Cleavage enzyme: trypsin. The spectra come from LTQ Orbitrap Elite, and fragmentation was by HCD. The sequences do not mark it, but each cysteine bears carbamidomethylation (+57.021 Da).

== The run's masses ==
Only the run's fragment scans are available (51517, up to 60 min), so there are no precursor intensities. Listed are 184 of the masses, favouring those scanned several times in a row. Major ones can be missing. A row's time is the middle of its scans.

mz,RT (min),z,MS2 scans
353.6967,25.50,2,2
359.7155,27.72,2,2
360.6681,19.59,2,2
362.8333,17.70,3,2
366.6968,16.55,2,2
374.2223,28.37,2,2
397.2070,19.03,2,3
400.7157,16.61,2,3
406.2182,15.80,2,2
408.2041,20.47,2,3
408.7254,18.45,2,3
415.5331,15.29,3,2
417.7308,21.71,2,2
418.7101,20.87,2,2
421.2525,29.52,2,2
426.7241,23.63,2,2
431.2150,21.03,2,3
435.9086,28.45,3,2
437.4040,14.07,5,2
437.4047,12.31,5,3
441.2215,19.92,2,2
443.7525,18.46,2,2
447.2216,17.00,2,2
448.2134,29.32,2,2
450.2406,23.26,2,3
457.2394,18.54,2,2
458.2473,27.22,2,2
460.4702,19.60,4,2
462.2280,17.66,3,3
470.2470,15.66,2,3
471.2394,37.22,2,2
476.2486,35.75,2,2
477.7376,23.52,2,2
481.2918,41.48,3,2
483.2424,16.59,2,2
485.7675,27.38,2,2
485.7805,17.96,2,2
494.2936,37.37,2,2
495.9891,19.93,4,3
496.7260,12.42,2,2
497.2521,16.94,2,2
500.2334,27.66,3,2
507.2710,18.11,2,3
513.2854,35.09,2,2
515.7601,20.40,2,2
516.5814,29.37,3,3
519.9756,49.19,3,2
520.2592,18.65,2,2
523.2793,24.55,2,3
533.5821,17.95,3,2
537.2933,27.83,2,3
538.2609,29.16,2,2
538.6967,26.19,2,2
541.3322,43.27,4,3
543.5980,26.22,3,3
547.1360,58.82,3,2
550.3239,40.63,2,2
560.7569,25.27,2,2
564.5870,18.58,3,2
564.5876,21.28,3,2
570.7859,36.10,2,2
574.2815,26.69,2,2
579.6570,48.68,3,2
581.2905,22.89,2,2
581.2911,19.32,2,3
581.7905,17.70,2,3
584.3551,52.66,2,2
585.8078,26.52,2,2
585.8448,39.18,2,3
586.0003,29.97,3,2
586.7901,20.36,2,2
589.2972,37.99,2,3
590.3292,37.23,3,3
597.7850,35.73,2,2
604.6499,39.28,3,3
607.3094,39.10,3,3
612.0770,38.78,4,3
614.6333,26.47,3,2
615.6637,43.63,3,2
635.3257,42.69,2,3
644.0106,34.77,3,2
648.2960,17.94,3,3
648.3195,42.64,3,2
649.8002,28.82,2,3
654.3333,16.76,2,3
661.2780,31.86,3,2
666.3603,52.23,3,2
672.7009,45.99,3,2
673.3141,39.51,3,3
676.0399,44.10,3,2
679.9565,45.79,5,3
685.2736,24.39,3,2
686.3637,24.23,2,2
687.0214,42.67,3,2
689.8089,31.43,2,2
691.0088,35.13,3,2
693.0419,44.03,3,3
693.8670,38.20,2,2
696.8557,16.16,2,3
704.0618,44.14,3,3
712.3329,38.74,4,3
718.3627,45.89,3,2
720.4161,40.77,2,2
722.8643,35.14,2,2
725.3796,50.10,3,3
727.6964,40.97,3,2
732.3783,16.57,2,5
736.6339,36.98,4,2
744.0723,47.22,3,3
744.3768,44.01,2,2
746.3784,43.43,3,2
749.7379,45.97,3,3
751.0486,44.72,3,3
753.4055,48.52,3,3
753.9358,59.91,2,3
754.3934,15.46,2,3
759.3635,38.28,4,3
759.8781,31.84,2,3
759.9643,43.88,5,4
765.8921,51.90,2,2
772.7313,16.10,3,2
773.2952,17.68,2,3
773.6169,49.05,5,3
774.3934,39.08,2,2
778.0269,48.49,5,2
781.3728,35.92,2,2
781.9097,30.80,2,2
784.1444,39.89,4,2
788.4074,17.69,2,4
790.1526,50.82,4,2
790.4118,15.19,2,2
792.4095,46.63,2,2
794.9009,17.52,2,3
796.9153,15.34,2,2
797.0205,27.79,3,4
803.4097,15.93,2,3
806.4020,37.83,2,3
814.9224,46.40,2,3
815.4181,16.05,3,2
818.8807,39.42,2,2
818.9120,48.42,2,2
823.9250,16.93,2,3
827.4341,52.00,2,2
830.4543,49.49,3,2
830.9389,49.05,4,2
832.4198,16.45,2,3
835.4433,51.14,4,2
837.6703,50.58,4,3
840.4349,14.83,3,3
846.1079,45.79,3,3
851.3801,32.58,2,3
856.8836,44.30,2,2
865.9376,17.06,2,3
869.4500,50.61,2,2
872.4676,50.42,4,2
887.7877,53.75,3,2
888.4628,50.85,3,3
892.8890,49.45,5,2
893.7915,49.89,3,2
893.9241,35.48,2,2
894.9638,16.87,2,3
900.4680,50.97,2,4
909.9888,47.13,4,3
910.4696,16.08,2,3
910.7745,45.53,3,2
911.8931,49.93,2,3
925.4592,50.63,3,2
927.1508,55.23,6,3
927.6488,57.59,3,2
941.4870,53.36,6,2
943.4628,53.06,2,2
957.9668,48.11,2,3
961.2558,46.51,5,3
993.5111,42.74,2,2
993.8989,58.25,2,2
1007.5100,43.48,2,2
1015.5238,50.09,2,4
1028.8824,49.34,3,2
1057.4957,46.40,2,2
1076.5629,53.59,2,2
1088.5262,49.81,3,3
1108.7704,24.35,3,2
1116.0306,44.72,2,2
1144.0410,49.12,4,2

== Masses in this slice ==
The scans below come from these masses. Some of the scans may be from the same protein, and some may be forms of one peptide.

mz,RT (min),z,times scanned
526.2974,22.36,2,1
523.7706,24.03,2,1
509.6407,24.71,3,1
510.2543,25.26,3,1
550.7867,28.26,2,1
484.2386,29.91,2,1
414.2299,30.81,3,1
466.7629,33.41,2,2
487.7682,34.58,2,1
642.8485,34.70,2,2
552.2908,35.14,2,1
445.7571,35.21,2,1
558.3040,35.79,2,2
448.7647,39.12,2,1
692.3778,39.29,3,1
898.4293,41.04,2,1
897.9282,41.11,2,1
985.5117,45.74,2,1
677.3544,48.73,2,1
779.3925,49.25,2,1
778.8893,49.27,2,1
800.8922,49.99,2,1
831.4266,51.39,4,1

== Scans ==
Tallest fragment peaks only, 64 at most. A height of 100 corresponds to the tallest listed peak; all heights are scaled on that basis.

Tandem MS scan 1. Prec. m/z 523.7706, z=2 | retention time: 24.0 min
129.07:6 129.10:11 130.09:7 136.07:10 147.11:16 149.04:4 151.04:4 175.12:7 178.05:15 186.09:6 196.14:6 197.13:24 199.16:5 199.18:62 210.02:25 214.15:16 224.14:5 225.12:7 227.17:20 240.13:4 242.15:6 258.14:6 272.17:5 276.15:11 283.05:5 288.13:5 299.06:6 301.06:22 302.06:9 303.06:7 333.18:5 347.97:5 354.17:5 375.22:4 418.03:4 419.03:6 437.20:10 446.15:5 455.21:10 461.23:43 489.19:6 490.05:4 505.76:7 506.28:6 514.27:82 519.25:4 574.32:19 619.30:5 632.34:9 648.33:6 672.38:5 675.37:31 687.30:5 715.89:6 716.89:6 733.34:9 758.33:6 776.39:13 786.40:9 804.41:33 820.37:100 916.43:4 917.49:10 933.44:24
Fragment annotation: y1 +K at 147.11, y2 +E at 276.15, y3 +V at 375.22, y5 +ED at 619.30, y6 +N at 733.34, y7 +S at 820.37, y8 +L at 933.44, b2 +LL at 227.17, y1-H2O at 129.10, y1-NH3 at 130.09, y2-H2O at 258.14, y8-NH3 at 916.43, a2 at 199.18, int(SNED) at 446.15
Peptide call: LLSNEDVEK
Assignment confidence: almost certain
Probable co-eluting peptide: QLETLGQEK/2 at m/z 523.28, with b2 at 242.15, y4 at 461.23, y5 at 574.32, y6 at 675.37, y7 at 804.41, y8 at 917.49

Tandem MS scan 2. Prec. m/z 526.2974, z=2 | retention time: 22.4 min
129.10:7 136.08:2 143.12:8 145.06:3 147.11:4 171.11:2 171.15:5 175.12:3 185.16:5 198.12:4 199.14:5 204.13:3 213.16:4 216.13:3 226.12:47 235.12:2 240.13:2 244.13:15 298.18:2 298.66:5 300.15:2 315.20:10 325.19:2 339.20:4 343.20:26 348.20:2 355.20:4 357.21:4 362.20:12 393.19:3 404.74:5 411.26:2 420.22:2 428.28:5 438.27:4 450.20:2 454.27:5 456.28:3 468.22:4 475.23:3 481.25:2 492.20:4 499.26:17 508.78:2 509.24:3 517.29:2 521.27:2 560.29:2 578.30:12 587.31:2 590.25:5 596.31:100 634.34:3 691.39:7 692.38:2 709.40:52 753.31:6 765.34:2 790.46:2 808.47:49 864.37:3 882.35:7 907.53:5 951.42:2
Fragment annotation: y1 +K at 147.11, y2 +G at 204.13, y4 +GT at 362.20, y5 +H at 499.26, y6 +P at 596.31, y6++ at 298.66, y7 +L at 709.40, y7++ at 355.20, y8 +V at 808.47, y8++ at 404.74, y9 +V at 907.53, y9++ at 454.27, b2 +GS at 145.06, b3 +V at 244.13, b4 +V at 343.20, b5 +L at 456.28, y1-H2O at 129.10, y5-H2O at 481.25, y6-H2O at 578.30, y7-H2O at 691.39, y8-H2O at 790.46, b3-H2O at 226.12, b4-H2O at 325.19, b5-H2O at 438.27, a3 at 216.13, a4 at 315.20, prec-H2O++ at 517.29, int(VV-CO) at 171.15, int(VL-CO) at 185.16, int(VV) at 199.14, int(VL) at 213.16, int(PH) at 235.12, int(LPH) at 348.20, int(PHGT) at 393.19
Peptide call: GSVVLPHGTGK
Assignment confidence: almost certain

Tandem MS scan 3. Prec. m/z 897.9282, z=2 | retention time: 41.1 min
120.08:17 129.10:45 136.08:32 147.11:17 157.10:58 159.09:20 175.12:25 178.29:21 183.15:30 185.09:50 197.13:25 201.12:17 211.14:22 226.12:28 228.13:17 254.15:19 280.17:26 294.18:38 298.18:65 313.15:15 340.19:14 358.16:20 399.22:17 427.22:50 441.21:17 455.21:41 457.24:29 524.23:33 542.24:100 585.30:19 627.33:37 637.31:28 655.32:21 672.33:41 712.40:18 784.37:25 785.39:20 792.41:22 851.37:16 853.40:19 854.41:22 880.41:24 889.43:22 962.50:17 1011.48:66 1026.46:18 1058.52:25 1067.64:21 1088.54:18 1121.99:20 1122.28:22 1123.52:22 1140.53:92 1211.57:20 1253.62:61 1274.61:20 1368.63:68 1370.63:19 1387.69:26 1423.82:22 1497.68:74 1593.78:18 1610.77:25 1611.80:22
Fragment annotation: y1 +K at 147.11, y2 +F at 294.18, y3 +Y at 457.24, y4 +Q at 585.30, y5 +S at 672.33, y8 +NPQ at 1011.48, y9 +E at 1140.53, y10 +I at 1253.62, y11 +D at 1368.63, y12 +E at 1497.68, y13 +L at 1610.77, y14++ +P at 854.41, b2 +SP at 185.09, b3 +L at 298.18, b4 +E at 427.22, b5 +D at 542.24, b6 +I at 655.32, b7 +E at 784.37, b10 +NPQ at 1123.52, y1-H2O at 129.10, b3-H2O at 280.17, b5-H2O at 524.23, b6-H2O at 637.31, b8-H2O at 880.41, a2 at 157.10, a4 at 399.22, a6 at 627.33, int(PL-CO) at 183.15, int(PL) at 211.14, int(PQ) at 226.12, int(PLE) at 340.19, int(LED) at 358.16, int(PQSQ) at 441.21, int(PLED) at 455.21, imm(F) at 120.08, imm(Y) at 136.08
Peptide call: SPLEDIENPQSQYFK
Assignment confidence: almost certain

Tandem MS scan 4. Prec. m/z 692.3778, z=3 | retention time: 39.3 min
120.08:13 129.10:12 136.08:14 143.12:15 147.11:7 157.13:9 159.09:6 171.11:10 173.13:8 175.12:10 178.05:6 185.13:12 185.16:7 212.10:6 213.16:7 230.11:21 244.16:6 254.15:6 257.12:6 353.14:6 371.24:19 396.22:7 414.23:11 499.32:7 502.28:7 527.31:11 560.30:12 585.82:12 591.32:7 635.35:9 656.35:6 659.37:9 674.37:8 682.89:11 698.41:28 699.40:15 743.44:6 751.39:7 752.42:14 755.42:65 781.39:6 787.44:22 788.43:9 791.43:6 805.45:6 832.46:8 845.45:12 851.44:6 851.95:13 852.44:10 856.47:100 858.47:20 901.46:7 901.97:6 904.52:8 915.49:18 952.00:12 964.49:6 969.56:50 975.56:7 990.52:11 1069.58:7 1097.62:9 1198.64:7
Fragment annotation: y1 +K at 147.11, y6 at 560.30, y7 +V at 659.37, y9 +GA at 787.44, y10 +A at 858.47, y11 +G at 915.49, b2 +IG at 171.11, b8 at 805.45, b9 +V at 904.52, b10 +A at 975.56, y1-H2O at 129.10, b7-H2O at 674.37, a2 at 143.12
Peptide call: IGGDIHVLVAGQGAGAVAEAAAK
Assignment confidence: highly likely
Probable co-eluting peptide: LATQLTGPVMPVR/2 at m/z 691.89, with y1 at 175.12, b2 at 185.13, y3 at 371.24, b4 at 414.23, y4 at 502.28, y7 at 755.42, y8 at 856.47, y9 at 969.56

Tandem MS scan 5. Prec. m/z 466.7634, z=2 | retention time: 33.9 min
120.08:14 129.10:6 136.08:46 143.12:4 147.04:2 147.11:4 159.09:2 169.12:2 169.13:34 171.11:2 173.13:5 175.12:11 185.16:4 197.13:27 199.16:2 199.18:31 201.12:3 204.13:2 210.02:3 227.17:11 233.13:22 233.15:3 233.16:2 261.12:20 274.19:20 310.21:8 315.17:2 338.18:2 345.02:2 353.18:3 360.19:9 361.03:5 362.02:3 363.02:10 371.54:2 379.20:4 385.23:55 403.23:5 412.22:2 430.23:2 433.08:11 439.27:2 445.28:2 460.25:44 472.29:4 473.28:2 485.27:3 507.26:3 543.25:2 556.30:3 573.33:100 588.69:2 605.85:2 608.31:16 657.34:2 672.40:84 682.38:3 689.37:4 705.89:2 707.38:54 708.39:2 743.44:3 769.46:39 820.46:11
Fragment annotation: y1 +R at 175.12, y2 +V at 274.19, y3 +E at 403.23, y4 +G at 460.25, y5 +I at 573.33, y6 +V at 672.40, y7 +P at 769.46, y7++ at 385.23, b2 +YP at 261.12, b3 +V at 360.19, b4 +I at 473.28, y5-NH3 at 556.30, a2 at 233.13, a4 at 445.28, int(IG-CO) at 143.12, int(PV-CO) at 169.13, int(IG) at 171.11, int(PV) at 197.13, int(PVI) at 310.21, imm(Y) at 136.08
Peptide call: YPVIGEVR
Assignment confidence: almost certain

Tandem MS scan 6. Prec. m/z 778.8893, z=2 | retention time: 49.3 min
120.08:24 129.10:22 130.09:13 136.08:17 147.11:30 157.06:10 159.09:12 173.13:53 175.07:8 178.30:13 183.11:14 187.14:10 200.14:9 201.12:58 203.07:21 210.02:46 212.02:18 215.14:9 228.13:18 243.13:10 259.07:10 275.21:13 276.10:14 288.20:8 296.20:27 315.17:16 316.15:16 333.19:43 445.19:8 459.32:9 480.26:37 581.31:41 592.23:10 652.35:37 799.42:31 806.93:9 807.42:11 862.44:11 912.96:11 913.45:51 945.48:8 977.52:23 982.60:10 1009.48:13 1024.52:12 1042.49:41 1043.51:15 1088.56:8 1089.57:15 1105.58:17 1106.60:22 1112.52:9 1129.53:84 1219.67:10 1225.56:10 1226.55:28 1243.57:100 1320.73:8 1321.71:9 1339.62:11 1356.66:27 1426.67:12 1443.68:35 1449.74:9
Fragment annotation: y1 +K at 147.11, y2 +W at 333.19, y3 +F at 480.26, y4 +T at 581.31, y5 +A at 652.35, y6 +F at 799.42, y7 +N at 913.45, y8 +E at 1042.49, y9 +S at 1129.53, y10 +N at 1243.57, y11 +L at 1356.66, y12 +S at 1443.68, b2 +IS at 201.12, y1-H2O at 129.10, y1-NH3 at 130.09, y10-H2O at 1225.56, y10-NH3 at 1226.55, y11-NH3 at 1339.62, y12-NH3 at 1426.67, b2-H2O at 183.11, b3-H2O at 296.20, a2 at 173.13, int(LN-CO) at 200.14, int(LN) at 228.13, int(SLN) at 315.17, imm(F) at 120.08, imm(W) at 159.09
Peptide call: ISLNSENFATFWK
Assignment confidence: almost certain

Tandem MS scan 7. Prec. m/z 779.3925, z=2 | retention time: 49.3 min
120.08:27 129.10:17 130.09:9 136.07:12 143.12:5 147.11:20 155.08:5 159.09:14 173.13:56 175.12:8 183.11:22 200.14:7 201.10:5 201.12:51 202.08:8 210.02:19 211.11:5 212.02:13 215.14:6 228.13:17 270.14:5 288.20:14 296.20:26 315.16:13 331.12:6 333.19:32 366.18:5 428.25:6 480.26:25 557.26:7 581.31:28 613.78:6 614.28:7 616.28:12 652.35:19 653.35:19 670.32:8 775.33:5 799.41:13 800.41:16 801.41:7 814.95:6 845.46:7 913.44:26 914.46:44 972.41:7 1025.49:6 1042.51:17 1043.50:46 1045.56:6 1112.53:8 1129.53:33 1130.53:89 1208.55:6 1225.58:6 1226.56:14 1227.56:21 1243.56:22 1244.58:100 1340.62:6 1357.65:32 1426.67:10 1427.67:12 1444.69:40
Fragment annotation: y1 +K at 147.11, y2 +W at 333.19, y3 +F at 480.26, y4 +T at 581.31, y5 +A at 652.35, y6 +F at 799.41, y7 +N at 913.44, y8 +E at 1042.51, y9 +S at 1129.53, y10 +N at 1243.56, b2 +IS at 201.12, b4 +LN at 428.25, y1-H2O at 129.10, y1-NH3 at 130.09, y10-NH3 at 1226.56, y10-NH3++ at 613.78, y11-NH3++ at 670.32, y12-NH3 at 1426.67, b2-H2O at 183.11, b3-H2O at 296.20, a2 at 173.13, int(LN-CO) at 200.14, int(NS) at 202.08, int(LN) at 228.13, int(SLN) at 315.16, int(NSE) at 331.12, imm(F) at 120.08, imm(W) at 159.09, y5 13C at 653.35, y6 13C at 800.41, y9 13C at 1130.53, y10-NH3 13C at 1227.56, y12-NH3 13C at 1427.67
Peptide call: ISLNSENFATFWK via the M+1 peak
Assignment confidence: almost certain

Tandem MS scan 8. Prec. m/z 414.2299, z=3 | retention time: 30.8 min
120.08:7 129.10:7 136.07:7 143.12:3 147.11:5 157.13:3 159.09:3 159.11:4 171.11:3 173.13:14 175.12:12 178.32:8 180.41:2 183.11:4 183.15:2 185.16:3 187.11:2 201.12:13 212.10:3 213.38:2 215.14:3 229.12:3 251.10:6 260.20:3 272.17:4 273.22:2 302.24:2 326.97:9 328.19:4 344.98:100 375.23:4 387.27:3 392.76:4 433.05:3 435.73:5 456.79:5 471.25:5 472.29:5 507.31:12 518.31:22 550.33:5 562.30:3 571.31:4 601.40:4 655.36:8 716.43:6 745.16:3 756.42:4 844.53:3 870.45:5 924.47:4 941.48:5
Fragment annotation: y1 +R at 175.12, y4 +PFV at 518.31, y5 +H at 655.36, y5++ at 328.19, y6 +T at 756.42, y7 +N at 870.45, y7++ at 435.73, y8 +A at 941.48, y8++ at 471.25, y10++ +SL at 571.31, b2 +VS at 187.11, y8-NH3 at 924.47, y10-H2O++ at 562.30, a2 at 159.11, imm(F) at 120.08
Peptide call: VSLANTHPFVR
Assignment confidence: almost certain

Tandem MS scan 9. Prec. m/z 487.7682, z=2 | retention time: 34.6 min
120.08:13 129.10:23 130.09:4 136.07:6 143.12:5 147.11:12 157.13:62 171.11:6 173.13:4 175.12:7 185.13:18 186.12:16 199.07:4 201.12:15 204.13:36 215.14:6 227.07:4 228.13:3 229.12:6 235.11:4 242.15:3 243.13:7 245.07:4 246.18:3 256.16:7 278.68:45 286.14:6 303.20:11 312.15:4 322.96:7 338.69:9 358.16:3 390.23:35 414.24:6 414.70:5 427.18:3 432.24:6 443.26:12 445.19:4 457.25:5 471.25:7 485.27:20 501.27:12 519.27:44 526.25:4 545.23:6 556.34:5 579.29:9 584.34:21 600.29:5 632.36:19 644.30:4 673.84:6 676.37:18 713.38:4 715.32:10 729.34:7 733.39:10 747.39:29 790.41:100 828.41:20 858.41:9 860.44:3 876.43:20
Fragment annotation: y1 +K at 147.11, y2 +V at 246.18, y4 +GE at 432.24, y6 +PF at 676.37, y6++ at 338.69, y7 +G at 733.39, y8 +G at 790.41, b2 +AL at 185.13, b3 +G at 242.15, b8 at 729.34, b9 +V at 828.41, y1-H2O at 129.10, y1-NH3 at 130.09, y4-H2O at 414.24, a2 at 157.13, int(LGG) at 228.13, int(GEV) at 286.14, imm(F) at 120.08
Peptide call: ALGGPFGEVK
Assignment confidence: almost certain

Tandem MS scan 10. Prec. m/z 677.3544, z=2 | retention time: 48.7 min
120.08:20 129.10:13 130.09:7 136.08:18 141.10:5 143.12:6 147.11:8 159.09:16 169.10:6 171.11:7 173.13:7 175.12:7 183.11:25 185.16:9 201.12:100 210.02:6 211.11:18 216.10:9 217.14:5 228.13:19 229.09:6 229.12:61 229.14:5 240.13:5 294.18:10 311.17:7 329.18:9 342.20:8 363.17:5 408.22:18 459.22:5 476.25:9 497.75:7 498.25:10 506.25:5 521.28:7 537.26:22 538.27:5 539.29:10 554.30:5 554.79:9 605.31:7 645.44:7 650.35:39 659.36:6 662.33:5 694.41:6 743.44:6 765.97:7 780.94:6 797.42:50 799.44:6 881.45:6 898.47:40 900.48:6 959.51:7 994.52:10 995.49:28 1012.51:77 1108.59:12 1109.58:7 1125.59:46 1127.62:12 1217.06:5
Fragment annotation: y1 +K at 147.11, y2 +F at 294.18, y3 +N at 408.22, y4 +E at 537.26, y5 +L at 650.35, y6 +F at 797.42, y7 +T at 898.47, y8 +N at 1012.51, y9 +I at 1125.59, b2 +EV at 229.12, b3 +I at 342.20, y1-H2O at 129.10, y1-NH3 at 130.09, y8-NH3 at 995.49, y8-H2O++ at 497.75, y9-H2O++ at 554.30, y9-NH3++ at 554.79, b2-H2O at 211.11, b7-H2O at 799.44, a2 at 201.12, int(NT) at 216.10, int(IN) at 228.13, int(INT-H2O) at 311.17, int(INT) at 329.18, int(NTF) at 363.17, int(INTF) at 476.25, imm(F) at 120.08
Peptide call: EVINTFLENFK
Assignment confidence: almost certain

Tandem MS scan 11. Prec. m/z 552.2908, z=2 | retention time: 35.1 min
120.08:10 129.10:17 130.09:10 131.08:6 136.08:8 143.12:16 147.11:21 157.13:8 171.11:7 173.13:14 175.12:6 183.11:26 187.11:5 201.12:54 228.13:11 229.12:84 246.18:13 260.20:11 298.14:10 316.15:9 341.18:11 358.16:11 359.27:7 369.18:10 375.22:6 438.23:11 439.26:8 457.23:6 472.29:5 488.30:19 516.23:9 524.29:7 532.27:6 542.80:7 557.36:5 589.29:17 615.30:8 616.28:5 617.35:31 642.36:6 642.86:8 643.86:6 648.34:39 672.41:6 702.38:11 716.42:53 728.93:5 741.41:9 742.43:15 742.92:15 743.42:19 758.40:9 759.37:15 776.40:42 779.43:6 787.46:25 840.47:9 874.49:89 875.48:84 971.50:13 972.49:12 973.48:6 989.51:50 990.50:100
Fragment annotation: y1 +K at 147.11, y2 +V at 246.18, y3 +E at 375.22, y4 +L at 488.30, y5 +C at 648.34, y6 +Q at 776.40, y7 +V at 875.48, y7++ at 438.23, y8 +D at 990.50, b2 +ID at 229.12, y1-H2O at 129.10, y1-NH3 at 130.09, y6-NH3 at 759.37, a2 at 201.12, int(VQ) at 228.13
Peptide call: IDVQCLEVK
Assignment confidence: almost certain

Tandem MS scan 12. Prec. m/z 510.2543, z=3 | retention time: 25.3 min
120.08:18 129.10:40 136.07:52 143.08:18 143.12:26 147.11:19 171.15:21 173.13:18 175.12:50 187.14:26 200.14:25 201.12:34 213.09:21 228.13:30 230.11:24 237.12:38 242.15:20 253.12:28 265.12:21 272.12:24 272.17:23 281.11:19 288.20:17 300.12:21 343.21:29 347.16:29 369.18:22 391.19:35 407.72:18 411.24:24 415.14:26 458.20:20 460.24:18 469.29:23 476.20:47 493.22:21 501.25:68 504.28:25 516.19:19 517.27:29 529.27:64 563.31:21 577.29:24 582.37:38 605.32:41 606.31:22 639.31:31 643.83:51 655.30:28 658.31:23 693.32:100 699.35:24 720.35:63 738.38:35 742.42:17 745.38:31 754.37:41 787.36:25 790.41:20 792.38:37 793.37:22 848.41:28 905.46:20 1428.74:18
Fragment annotation: y1 +R at 175.12, y2 +P at 272.17, y3 +A at 343.21, y5 +GE at 529.27, y6 +E at 658.31, y7 +E at 787.36, b4 at 469.29, b5 +L at 582.37, b6 +C at 742.42
Peptide call: RAIQLCEEGEAPR
Assignment confidence: almost certain

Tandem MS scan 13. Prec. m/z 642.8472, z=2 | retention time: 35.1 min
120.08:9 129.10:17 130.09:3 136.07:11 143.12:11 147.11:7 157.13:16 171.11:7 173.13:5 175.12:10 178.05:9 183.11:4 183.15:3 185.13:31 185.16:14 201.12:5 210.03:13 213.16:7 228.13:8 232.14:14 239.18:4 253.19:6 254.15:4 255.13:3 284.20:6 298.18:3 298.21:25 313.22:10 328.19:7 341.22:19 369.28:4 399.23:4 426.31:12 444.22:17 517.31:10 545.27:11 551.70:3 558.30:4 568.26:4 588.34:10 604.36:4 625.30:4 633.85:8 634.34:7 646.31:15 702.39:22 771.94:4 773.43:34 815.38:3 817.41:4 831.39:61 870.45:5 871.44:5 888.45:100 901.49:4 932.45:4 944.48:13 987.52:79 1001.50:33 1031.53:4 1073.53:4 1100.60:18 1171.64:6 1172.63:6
Fragment annotation: y1 +R at 175.12, y2 +G at 232.14, y4 +PD at 444.22, y5 +T at 545.27, y6 +T at 646.31, y8 +GQ at 831.39, y9 +L at 944.48, y10 +G at 1001.50, b2 +LG at 171.11, b3 +I at 284.20, b4 +G at 341.22, a2 at 143.12, a4 at 313.22, prec-H2O++ at 633.85, prec-NH3++ at 634.34, int(GIG) at 228.13
Peptide call: LGIGLGQTTPDGR
Assignment confidence: almost certain

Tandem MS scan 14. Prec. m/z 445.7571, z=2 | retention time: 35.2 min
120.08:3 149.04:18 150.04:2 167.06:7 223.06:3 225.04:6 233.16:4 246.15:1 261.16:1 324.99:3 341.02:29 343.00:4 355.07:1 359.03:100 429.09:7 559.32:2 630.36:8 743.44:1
Fragment annotation: y2 +AR at 246.15, y5 +LAE at 559.32, y6 +A at 630.36, y7 +L at 743.44, b2 +FL at 261.16, a2 at 233.16, imm(F) at 120.08
Peptide call: FLALAEAR
Assignment confidence: highly likely

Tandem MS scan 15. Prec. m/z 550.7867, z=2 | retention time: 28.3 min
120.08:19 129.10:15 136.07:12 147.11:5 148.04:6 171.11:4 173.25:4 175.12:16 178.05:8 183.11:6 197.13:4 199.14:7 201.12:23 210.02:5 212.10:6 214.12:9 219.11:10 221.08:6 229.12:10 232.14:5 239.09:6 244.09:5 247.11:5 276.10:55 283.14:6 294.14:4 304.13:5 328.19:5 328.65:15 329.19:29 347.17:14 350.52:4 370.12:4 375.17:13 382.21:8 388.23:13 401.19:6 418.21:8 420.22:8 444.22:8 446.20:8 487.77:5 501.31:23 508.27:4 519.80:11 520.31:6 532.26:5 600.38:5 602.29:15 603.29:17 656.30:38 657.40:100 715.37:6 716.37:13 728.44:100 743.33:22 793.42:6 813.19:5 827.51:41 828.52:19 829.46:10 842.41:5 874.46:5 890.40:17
Fragment annotation: y1 +R at 175.12, y2 +G at 232.14, y3 +D at 347.17, y4 +P at 444.22, y6 +AS at 602.29, y7 +I at 715.37
Peptide call: GAGSLIASPDGR
Assignment confidence: highly likely

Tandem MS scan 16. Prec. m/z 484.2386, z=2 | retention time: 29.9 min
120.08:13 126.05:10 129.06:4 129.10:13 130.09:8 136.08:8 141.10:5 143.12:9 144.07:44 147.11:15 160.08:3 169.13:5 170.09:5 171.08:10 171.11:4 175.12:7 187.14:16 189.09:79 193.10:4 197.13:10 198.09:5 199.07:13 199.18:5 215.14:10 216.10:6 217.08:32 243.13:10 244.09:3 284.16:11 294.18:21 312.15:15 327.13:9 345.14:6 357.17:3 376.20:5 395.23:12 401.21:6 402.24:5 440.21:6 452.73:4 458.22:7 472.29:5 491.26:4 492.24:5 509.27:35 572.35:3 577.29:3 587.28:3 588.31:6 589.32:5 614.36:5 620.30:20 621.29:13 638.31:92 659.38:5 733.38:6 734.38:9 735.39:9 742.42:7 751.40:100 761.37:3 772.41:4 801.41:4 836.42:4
Fragment annotation: y1 +K at 147.11, y2 +F at 294.18, y3 +T at 395.23, y4 +N at 509.27, y5 +E at 638.31, y6 +L at 751.40, y6++ at 376.20, b2 +DT at 217.08, y1-H2O at 129.10, y1-NH3 at 130.09, y4-H2O at 491.26, y4-NH3 at 492.24, y5-H2O at 620.30, y6-H2O at 733.38, b2-H2O at 199.07, b3-H2O at 312.15, a2 at 189.09, int(TL-CO) at 187.14, int(TL-H2O) at 197.13, int(NT-H2O) at 198.09, int(TL) at 215.14, int(NT) at 216.10, int(LE) at 243.13, int(EN) at 244.09, int(ENT-H2O) at 327.13, int(ENT) at 345.14, int(LEN) at 357.17, int(TLEN) at 458.22, imm(F) at 120.08
Peptide call: DTLENTFK
Assignment confidence: almost certain

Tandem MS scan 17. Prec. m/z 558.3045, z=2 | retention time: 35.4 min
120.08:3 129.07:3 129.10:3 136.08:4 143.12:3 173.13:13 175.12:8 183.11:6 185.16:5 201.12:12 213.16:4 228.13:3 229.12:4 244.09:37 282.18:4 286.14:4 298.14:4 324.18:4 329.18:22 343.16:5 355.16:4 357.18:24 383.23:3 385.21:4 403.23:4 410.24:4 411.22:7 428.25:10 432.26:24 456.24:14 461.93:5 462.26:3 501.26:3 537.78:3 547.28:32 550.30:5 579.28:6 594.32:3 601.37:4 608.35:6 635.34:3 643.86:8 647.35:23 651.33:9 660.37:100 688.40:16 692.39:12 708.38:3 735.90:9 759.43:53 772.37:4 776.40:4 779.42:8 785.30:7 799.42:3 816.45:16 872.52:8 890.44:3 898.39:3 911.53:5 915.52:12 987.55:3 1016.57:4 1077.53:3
Fragment annotation: y1 +R at 175.12, y4 +GSI at 432.26, y5 +D at 547.28, y6 +I at 660.37, y7 +V at 759.43, y8 +L at 872.52, y9 +D at 987.55, b2 +AG at 129.07, b3 +D at 244.09, b4 +L at 357.18, b5 +V at 456.24, y8-NH3++ at 428.25, a4 at 329.18, int(SI-CO) at 173.13, int(SI-H2O) at 183.11, int(LV-CO) at 185.16, int(SI) at 201.12, int(LV) at 213.16, int(DL) at 229.12, int(GDL) at 286.14
Peptide call: AGDLVIDGSIR
Assignment confidence: almost certain

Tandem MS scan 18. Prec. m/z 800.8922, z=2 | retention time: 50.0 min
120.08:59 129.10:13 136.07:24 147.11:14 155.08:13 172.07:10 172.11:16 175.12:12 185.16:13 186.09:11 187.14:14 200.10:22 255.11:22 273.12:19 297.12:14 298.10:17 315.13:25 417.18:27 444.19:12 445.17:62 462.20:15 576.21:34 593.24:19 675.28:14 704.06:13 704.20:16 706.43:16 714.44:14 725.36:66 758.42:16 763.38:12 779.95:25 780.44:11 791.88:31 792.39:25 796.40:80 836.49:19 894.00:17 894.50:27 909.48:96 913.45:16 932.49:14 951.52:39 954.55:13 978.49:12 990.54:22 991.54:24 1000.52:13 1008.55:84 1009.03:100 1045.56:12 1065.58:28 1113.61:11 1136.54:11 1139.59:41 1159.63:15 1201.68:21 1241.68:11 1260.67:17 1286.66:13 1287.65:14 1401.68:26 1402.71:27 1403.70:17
Fragment annotation: y1 +K at 147.11, y6 at 725.36, y7 +A at 796.40, y8 +I at 909.48, y9 +V at 1008.55, y10 +M at 1139.59, y11 +F at 1286.66, y12 +D at 1401.68, b2 +QA at 200.10, b3 +D at 315.13, b4 +F at 462.20, b5 +M at 593.24, y1-H2O at 129.10, y9-H2O at 990.54, b3-H2O at 297.12, b3-NH3 at 298.10, b4-H2O at 444.19, b4-NH3 at 445.17, b5-NH3 at 576.21, b6-NH3 at 675.28, a2 at 172.11, prec-H2O++ at 791.88, imm(F) at 120.08, y9-H2O 13C at 991.54
Peptide call: QADFMVIAGTCFIK
Assignment confidence: almost certain

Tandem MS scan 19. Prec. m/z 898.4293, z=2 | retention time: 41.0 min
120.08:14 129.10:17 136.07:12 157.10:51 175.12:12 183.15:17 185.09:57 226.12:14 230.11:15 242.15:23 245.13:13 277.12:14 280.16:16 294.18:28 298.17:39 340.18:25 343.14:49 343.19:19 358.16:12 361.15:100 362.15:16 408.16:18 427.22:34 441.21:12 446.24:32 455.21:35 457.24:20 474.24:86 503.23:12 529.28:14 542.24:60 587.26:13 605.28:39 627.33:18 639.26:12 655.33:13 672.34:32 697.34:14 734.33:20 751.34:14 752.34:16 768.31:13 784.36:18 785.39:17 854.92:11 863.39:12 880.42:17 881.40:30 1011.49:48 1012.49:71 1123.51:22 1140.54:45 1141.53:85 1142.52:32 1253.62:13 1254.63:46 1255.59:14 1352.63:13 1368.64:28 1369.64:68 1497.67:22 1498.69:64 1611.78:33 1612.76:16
Fragment annotation: y2 +FK at 294.18, y3 +Y at 457.24, y5 +SQ at 672.34, y8 +NPQ at 1011.49, y9 +E at 1140.54, y10 +I at 1253.62, y11 +D at 1368.64, y12 +E at 1497.67, b2 +SP at 185.09, b3 +L at 298.17, b4 +E at 427.22, b5 +D at 542.24, b6 +I at 655.33, b7 +E at 784.36, b10 +NPQ at 1123.51, y1-H2O at 129.10, b3-H2O at 280.16, b8-NH3 at 881.40, a2 at 157.10, int(PLE) at 340.18, int(LED) at 358.16, int(PQSQ) at 441.21, int(PLED) at 455.21, int(PLEDIE) at 697.34, int(PQSQYF) at 751.34, imm(F) at 120.08, imm(Y) at 136.07, int(PQSQYF) 13C at 752.34, y8 13C at 1012.49, y10 13C at 1254.63, y11 13C at 1369.64
Peptide call: SPLEDIENPQSQYFK via the M+1 peak
Assignment confidence: almost certain

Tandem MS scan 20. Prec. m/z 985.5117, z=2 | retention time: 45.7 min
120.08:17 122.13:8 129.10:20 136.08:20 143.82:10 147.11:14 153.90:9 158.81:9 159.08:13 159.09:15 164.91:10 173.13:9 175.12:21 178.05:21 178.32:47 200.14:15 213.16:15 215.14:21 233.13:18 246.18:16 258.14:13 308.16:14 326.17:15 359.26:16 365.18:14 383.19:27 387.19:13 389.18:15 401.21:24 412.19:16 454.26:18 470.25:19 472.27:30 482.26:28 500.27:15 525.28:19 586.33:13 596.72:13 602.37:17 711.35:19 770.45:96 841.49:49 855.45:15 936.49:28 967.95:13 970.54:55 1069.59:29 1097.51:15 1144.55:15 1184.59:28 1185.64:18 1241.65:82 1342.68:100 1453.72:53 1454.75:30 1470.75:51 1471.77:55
Fragment annotation: y1 +K at 147.11, y2 +V at 246.18, y3 +I at 359.26, y5 +GW at 602.37, y7 +PA at 770.45, y8 +A at 841.49, y9 +E at 970.54, y10 +V at 1069.59, y12 +GD at 1241.65, y13 +T at 1342.68, y14 +Q at 1470.75, b4 at 401.21, b5 +V at 500.27, y1-H2O at 129.10, y14-NH3 at 1453.72, y17-H2O++ at 855.45, b3-H2O at 326.17, b4-H2O at 383.19, b5-H2O at 482.26, b7-H2O at 711.35, a2 at 215.14, a5 at 472.27, int(TG) at 159.08, int(IV) at 213.16, int(TGV) at 258.14, int(PAGW) at 412.19, int(PAGWI) at 525.28, imm(W) at 159.09
Peptide call: ELTGVQTGDVEAPAGWIVK
Assignment confidence: almost certain

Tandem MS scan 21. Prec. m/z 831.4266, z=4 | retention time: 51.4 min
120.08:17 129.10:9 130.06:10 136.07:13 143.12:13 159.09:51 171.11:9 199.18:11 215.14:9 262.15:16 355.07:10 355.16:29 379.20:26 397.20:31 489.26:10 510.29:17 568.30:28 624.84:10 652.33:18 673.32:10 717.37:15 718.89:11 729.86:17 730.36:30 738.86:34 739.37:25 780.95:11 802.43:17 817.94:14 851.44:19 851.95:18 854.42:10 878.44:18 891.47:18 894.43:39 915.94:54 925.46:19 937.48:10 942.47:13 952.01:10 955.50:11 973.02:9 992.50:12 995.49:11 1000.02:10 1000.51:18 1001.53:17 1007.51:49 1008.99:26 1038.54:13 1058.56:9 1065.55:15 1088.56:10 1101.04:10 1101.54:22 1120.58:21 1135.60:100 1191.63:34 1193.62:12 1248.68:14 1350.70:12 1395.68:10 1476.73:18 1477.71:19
Fragment annotation: y5 at 489.26, y6 +Y at 652.33, y8 +NQ at 894.43, y9 +I at 1007.51, y10 +I at 1120.58, y11 +A at 1191.63, b14 at 1476.73, b14++ at 738.86, b16++ +PQ at 851.44, b17++ +E at 915.94, b18++ +W at 1008.99, b20++ +LA at 1101.04, y1-H2O at 129.10, b14-H2O++ at 729.86, b14-NH3++ at 730.36, int(PQE) at 355.16, imm(Y) at 136.07, imm(W) at 159.09, b20++ 13C at 1101.54
Peptide call: IPNTHLVM(ox)HGSSSVPQEWLAIINQYGGDIK via the M+2 peak
Assignment confidence: highly likely

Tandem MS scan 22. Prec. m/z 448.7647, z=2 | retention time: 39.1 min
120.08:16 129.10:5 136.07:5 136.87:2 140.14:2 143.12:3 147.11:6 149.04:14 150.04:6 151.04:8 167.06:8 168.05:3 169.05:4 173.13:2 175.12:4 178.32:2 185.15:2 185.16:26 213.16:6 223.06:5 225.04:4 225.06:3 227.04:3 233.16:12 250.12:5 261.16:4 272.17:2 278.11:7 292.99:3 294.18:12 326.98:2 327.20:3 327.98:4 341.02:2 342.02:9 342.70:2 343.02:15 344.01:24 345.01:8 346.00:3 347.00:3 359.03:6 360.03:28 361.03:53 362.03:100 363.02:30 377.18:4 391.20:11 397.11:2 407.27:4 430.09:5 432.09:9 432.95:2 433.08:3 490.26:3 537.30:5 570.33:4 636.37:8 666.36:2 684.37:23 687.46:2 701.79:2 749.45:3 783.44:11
Fragment annotation: y1 +K at 147.11, y2 +F at 294.18, y3 +L at 407.27, y4 +Y at 570.33, y5 +N at 684.37, y6 +V at 783.44, b2 +LV at 213.16, b3 +N at 327.20, b4 +Y at 490.26, y1-H2O at 129.10, a2 at 185.16, int(VNY) at 377.18, int(NYL) at 391.20, imm(F) at 120.08, imm(Y) at 136.07
Peptide call: LVNYLFK
Assignment confidence: almost certain

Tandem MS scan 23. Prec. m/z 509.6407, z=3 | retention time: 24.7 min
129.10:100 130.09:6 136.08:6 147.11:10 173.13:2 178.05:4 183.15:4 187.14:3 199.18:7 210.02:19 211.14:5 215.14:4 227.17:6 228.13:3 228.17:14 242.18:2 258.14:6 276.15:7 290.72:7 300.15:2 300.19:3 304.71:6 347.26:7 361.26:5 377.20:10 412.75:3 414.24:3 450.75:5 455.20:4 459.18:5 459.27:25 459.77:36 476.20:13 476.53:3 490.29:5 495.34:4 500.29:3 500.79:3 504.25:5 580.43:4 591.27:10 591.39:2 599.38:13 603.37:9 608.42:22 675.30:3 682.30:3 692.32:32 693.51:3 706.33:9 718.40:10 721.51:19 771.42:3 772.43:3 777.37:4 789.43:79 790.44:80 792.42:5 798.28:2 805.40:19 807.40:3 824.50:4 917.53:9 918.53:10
Fragment annotation: y1 +K at 147.11, y2 +E at 276.15, y4 +NN at 504.25, y5 +S at 591.27, y6 +T at 692.32, y7 +I at 805.40, b4 at 495.34, b5 +I at 608.42, b5++ at 304.71, b6 +I at 721.51, b6++ at 361.26, y1-H2O at 129.10, y1-NH3 at 130.09, y2-H2O at 258.14, y6-NH3 at 675.30, b5-NH3 at 591.39, a5 at 580.43, a6 at 693.51
Peptide call: KRPIIIITSNNEK via the M+1 peak
Assignment confidence: almost certain

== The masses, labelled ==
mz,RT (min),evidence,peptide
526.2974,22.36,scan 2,GSVVLPHGTGK
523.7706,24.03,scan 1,LLSNEDVEK
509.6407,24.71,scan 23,KRPIIIITSNNEK via the M+1 peak
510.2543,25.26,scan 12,RAIQLCEEGEAPR
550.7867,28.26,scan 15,GAGSLIASPDGR
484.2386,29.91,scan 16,DTLENTFK
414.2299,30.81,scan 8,VSLANTHPFVR
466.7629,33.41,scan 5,YPVIGEVR
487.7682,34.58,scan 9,ALGGPFGEVK
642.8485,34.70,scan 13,LGIGLGQTTPDGR
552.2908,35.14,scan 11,IDVQCLEVK
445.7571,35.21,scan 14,FLALAEAR
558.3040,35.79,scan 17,AGDLVIDGSIR
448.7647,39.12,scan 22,LVNYLFK
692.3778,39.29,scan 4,IGGDIHVLVAGQGAGAVAEAAAK
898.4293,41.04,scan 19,SPLEDIENPQSQYFK via the M+1 peak
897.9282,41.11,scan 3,SPLEDIENPQSQYFK
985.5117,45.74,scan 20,ELTGVQTGDVEAPAGWIVK
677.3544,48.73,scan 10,EVINTFLENFK
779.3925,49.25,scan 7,ISLNSENFATFWK via the M+1 peak
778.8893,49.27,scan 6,ISLNSENFATFWK
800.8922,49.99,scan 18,QADFMVIAGTCFIK
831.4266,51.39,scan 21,IPNTHLVM(ox)HGSSSVPQEWLAIINQYGGDIK via the M+2 peak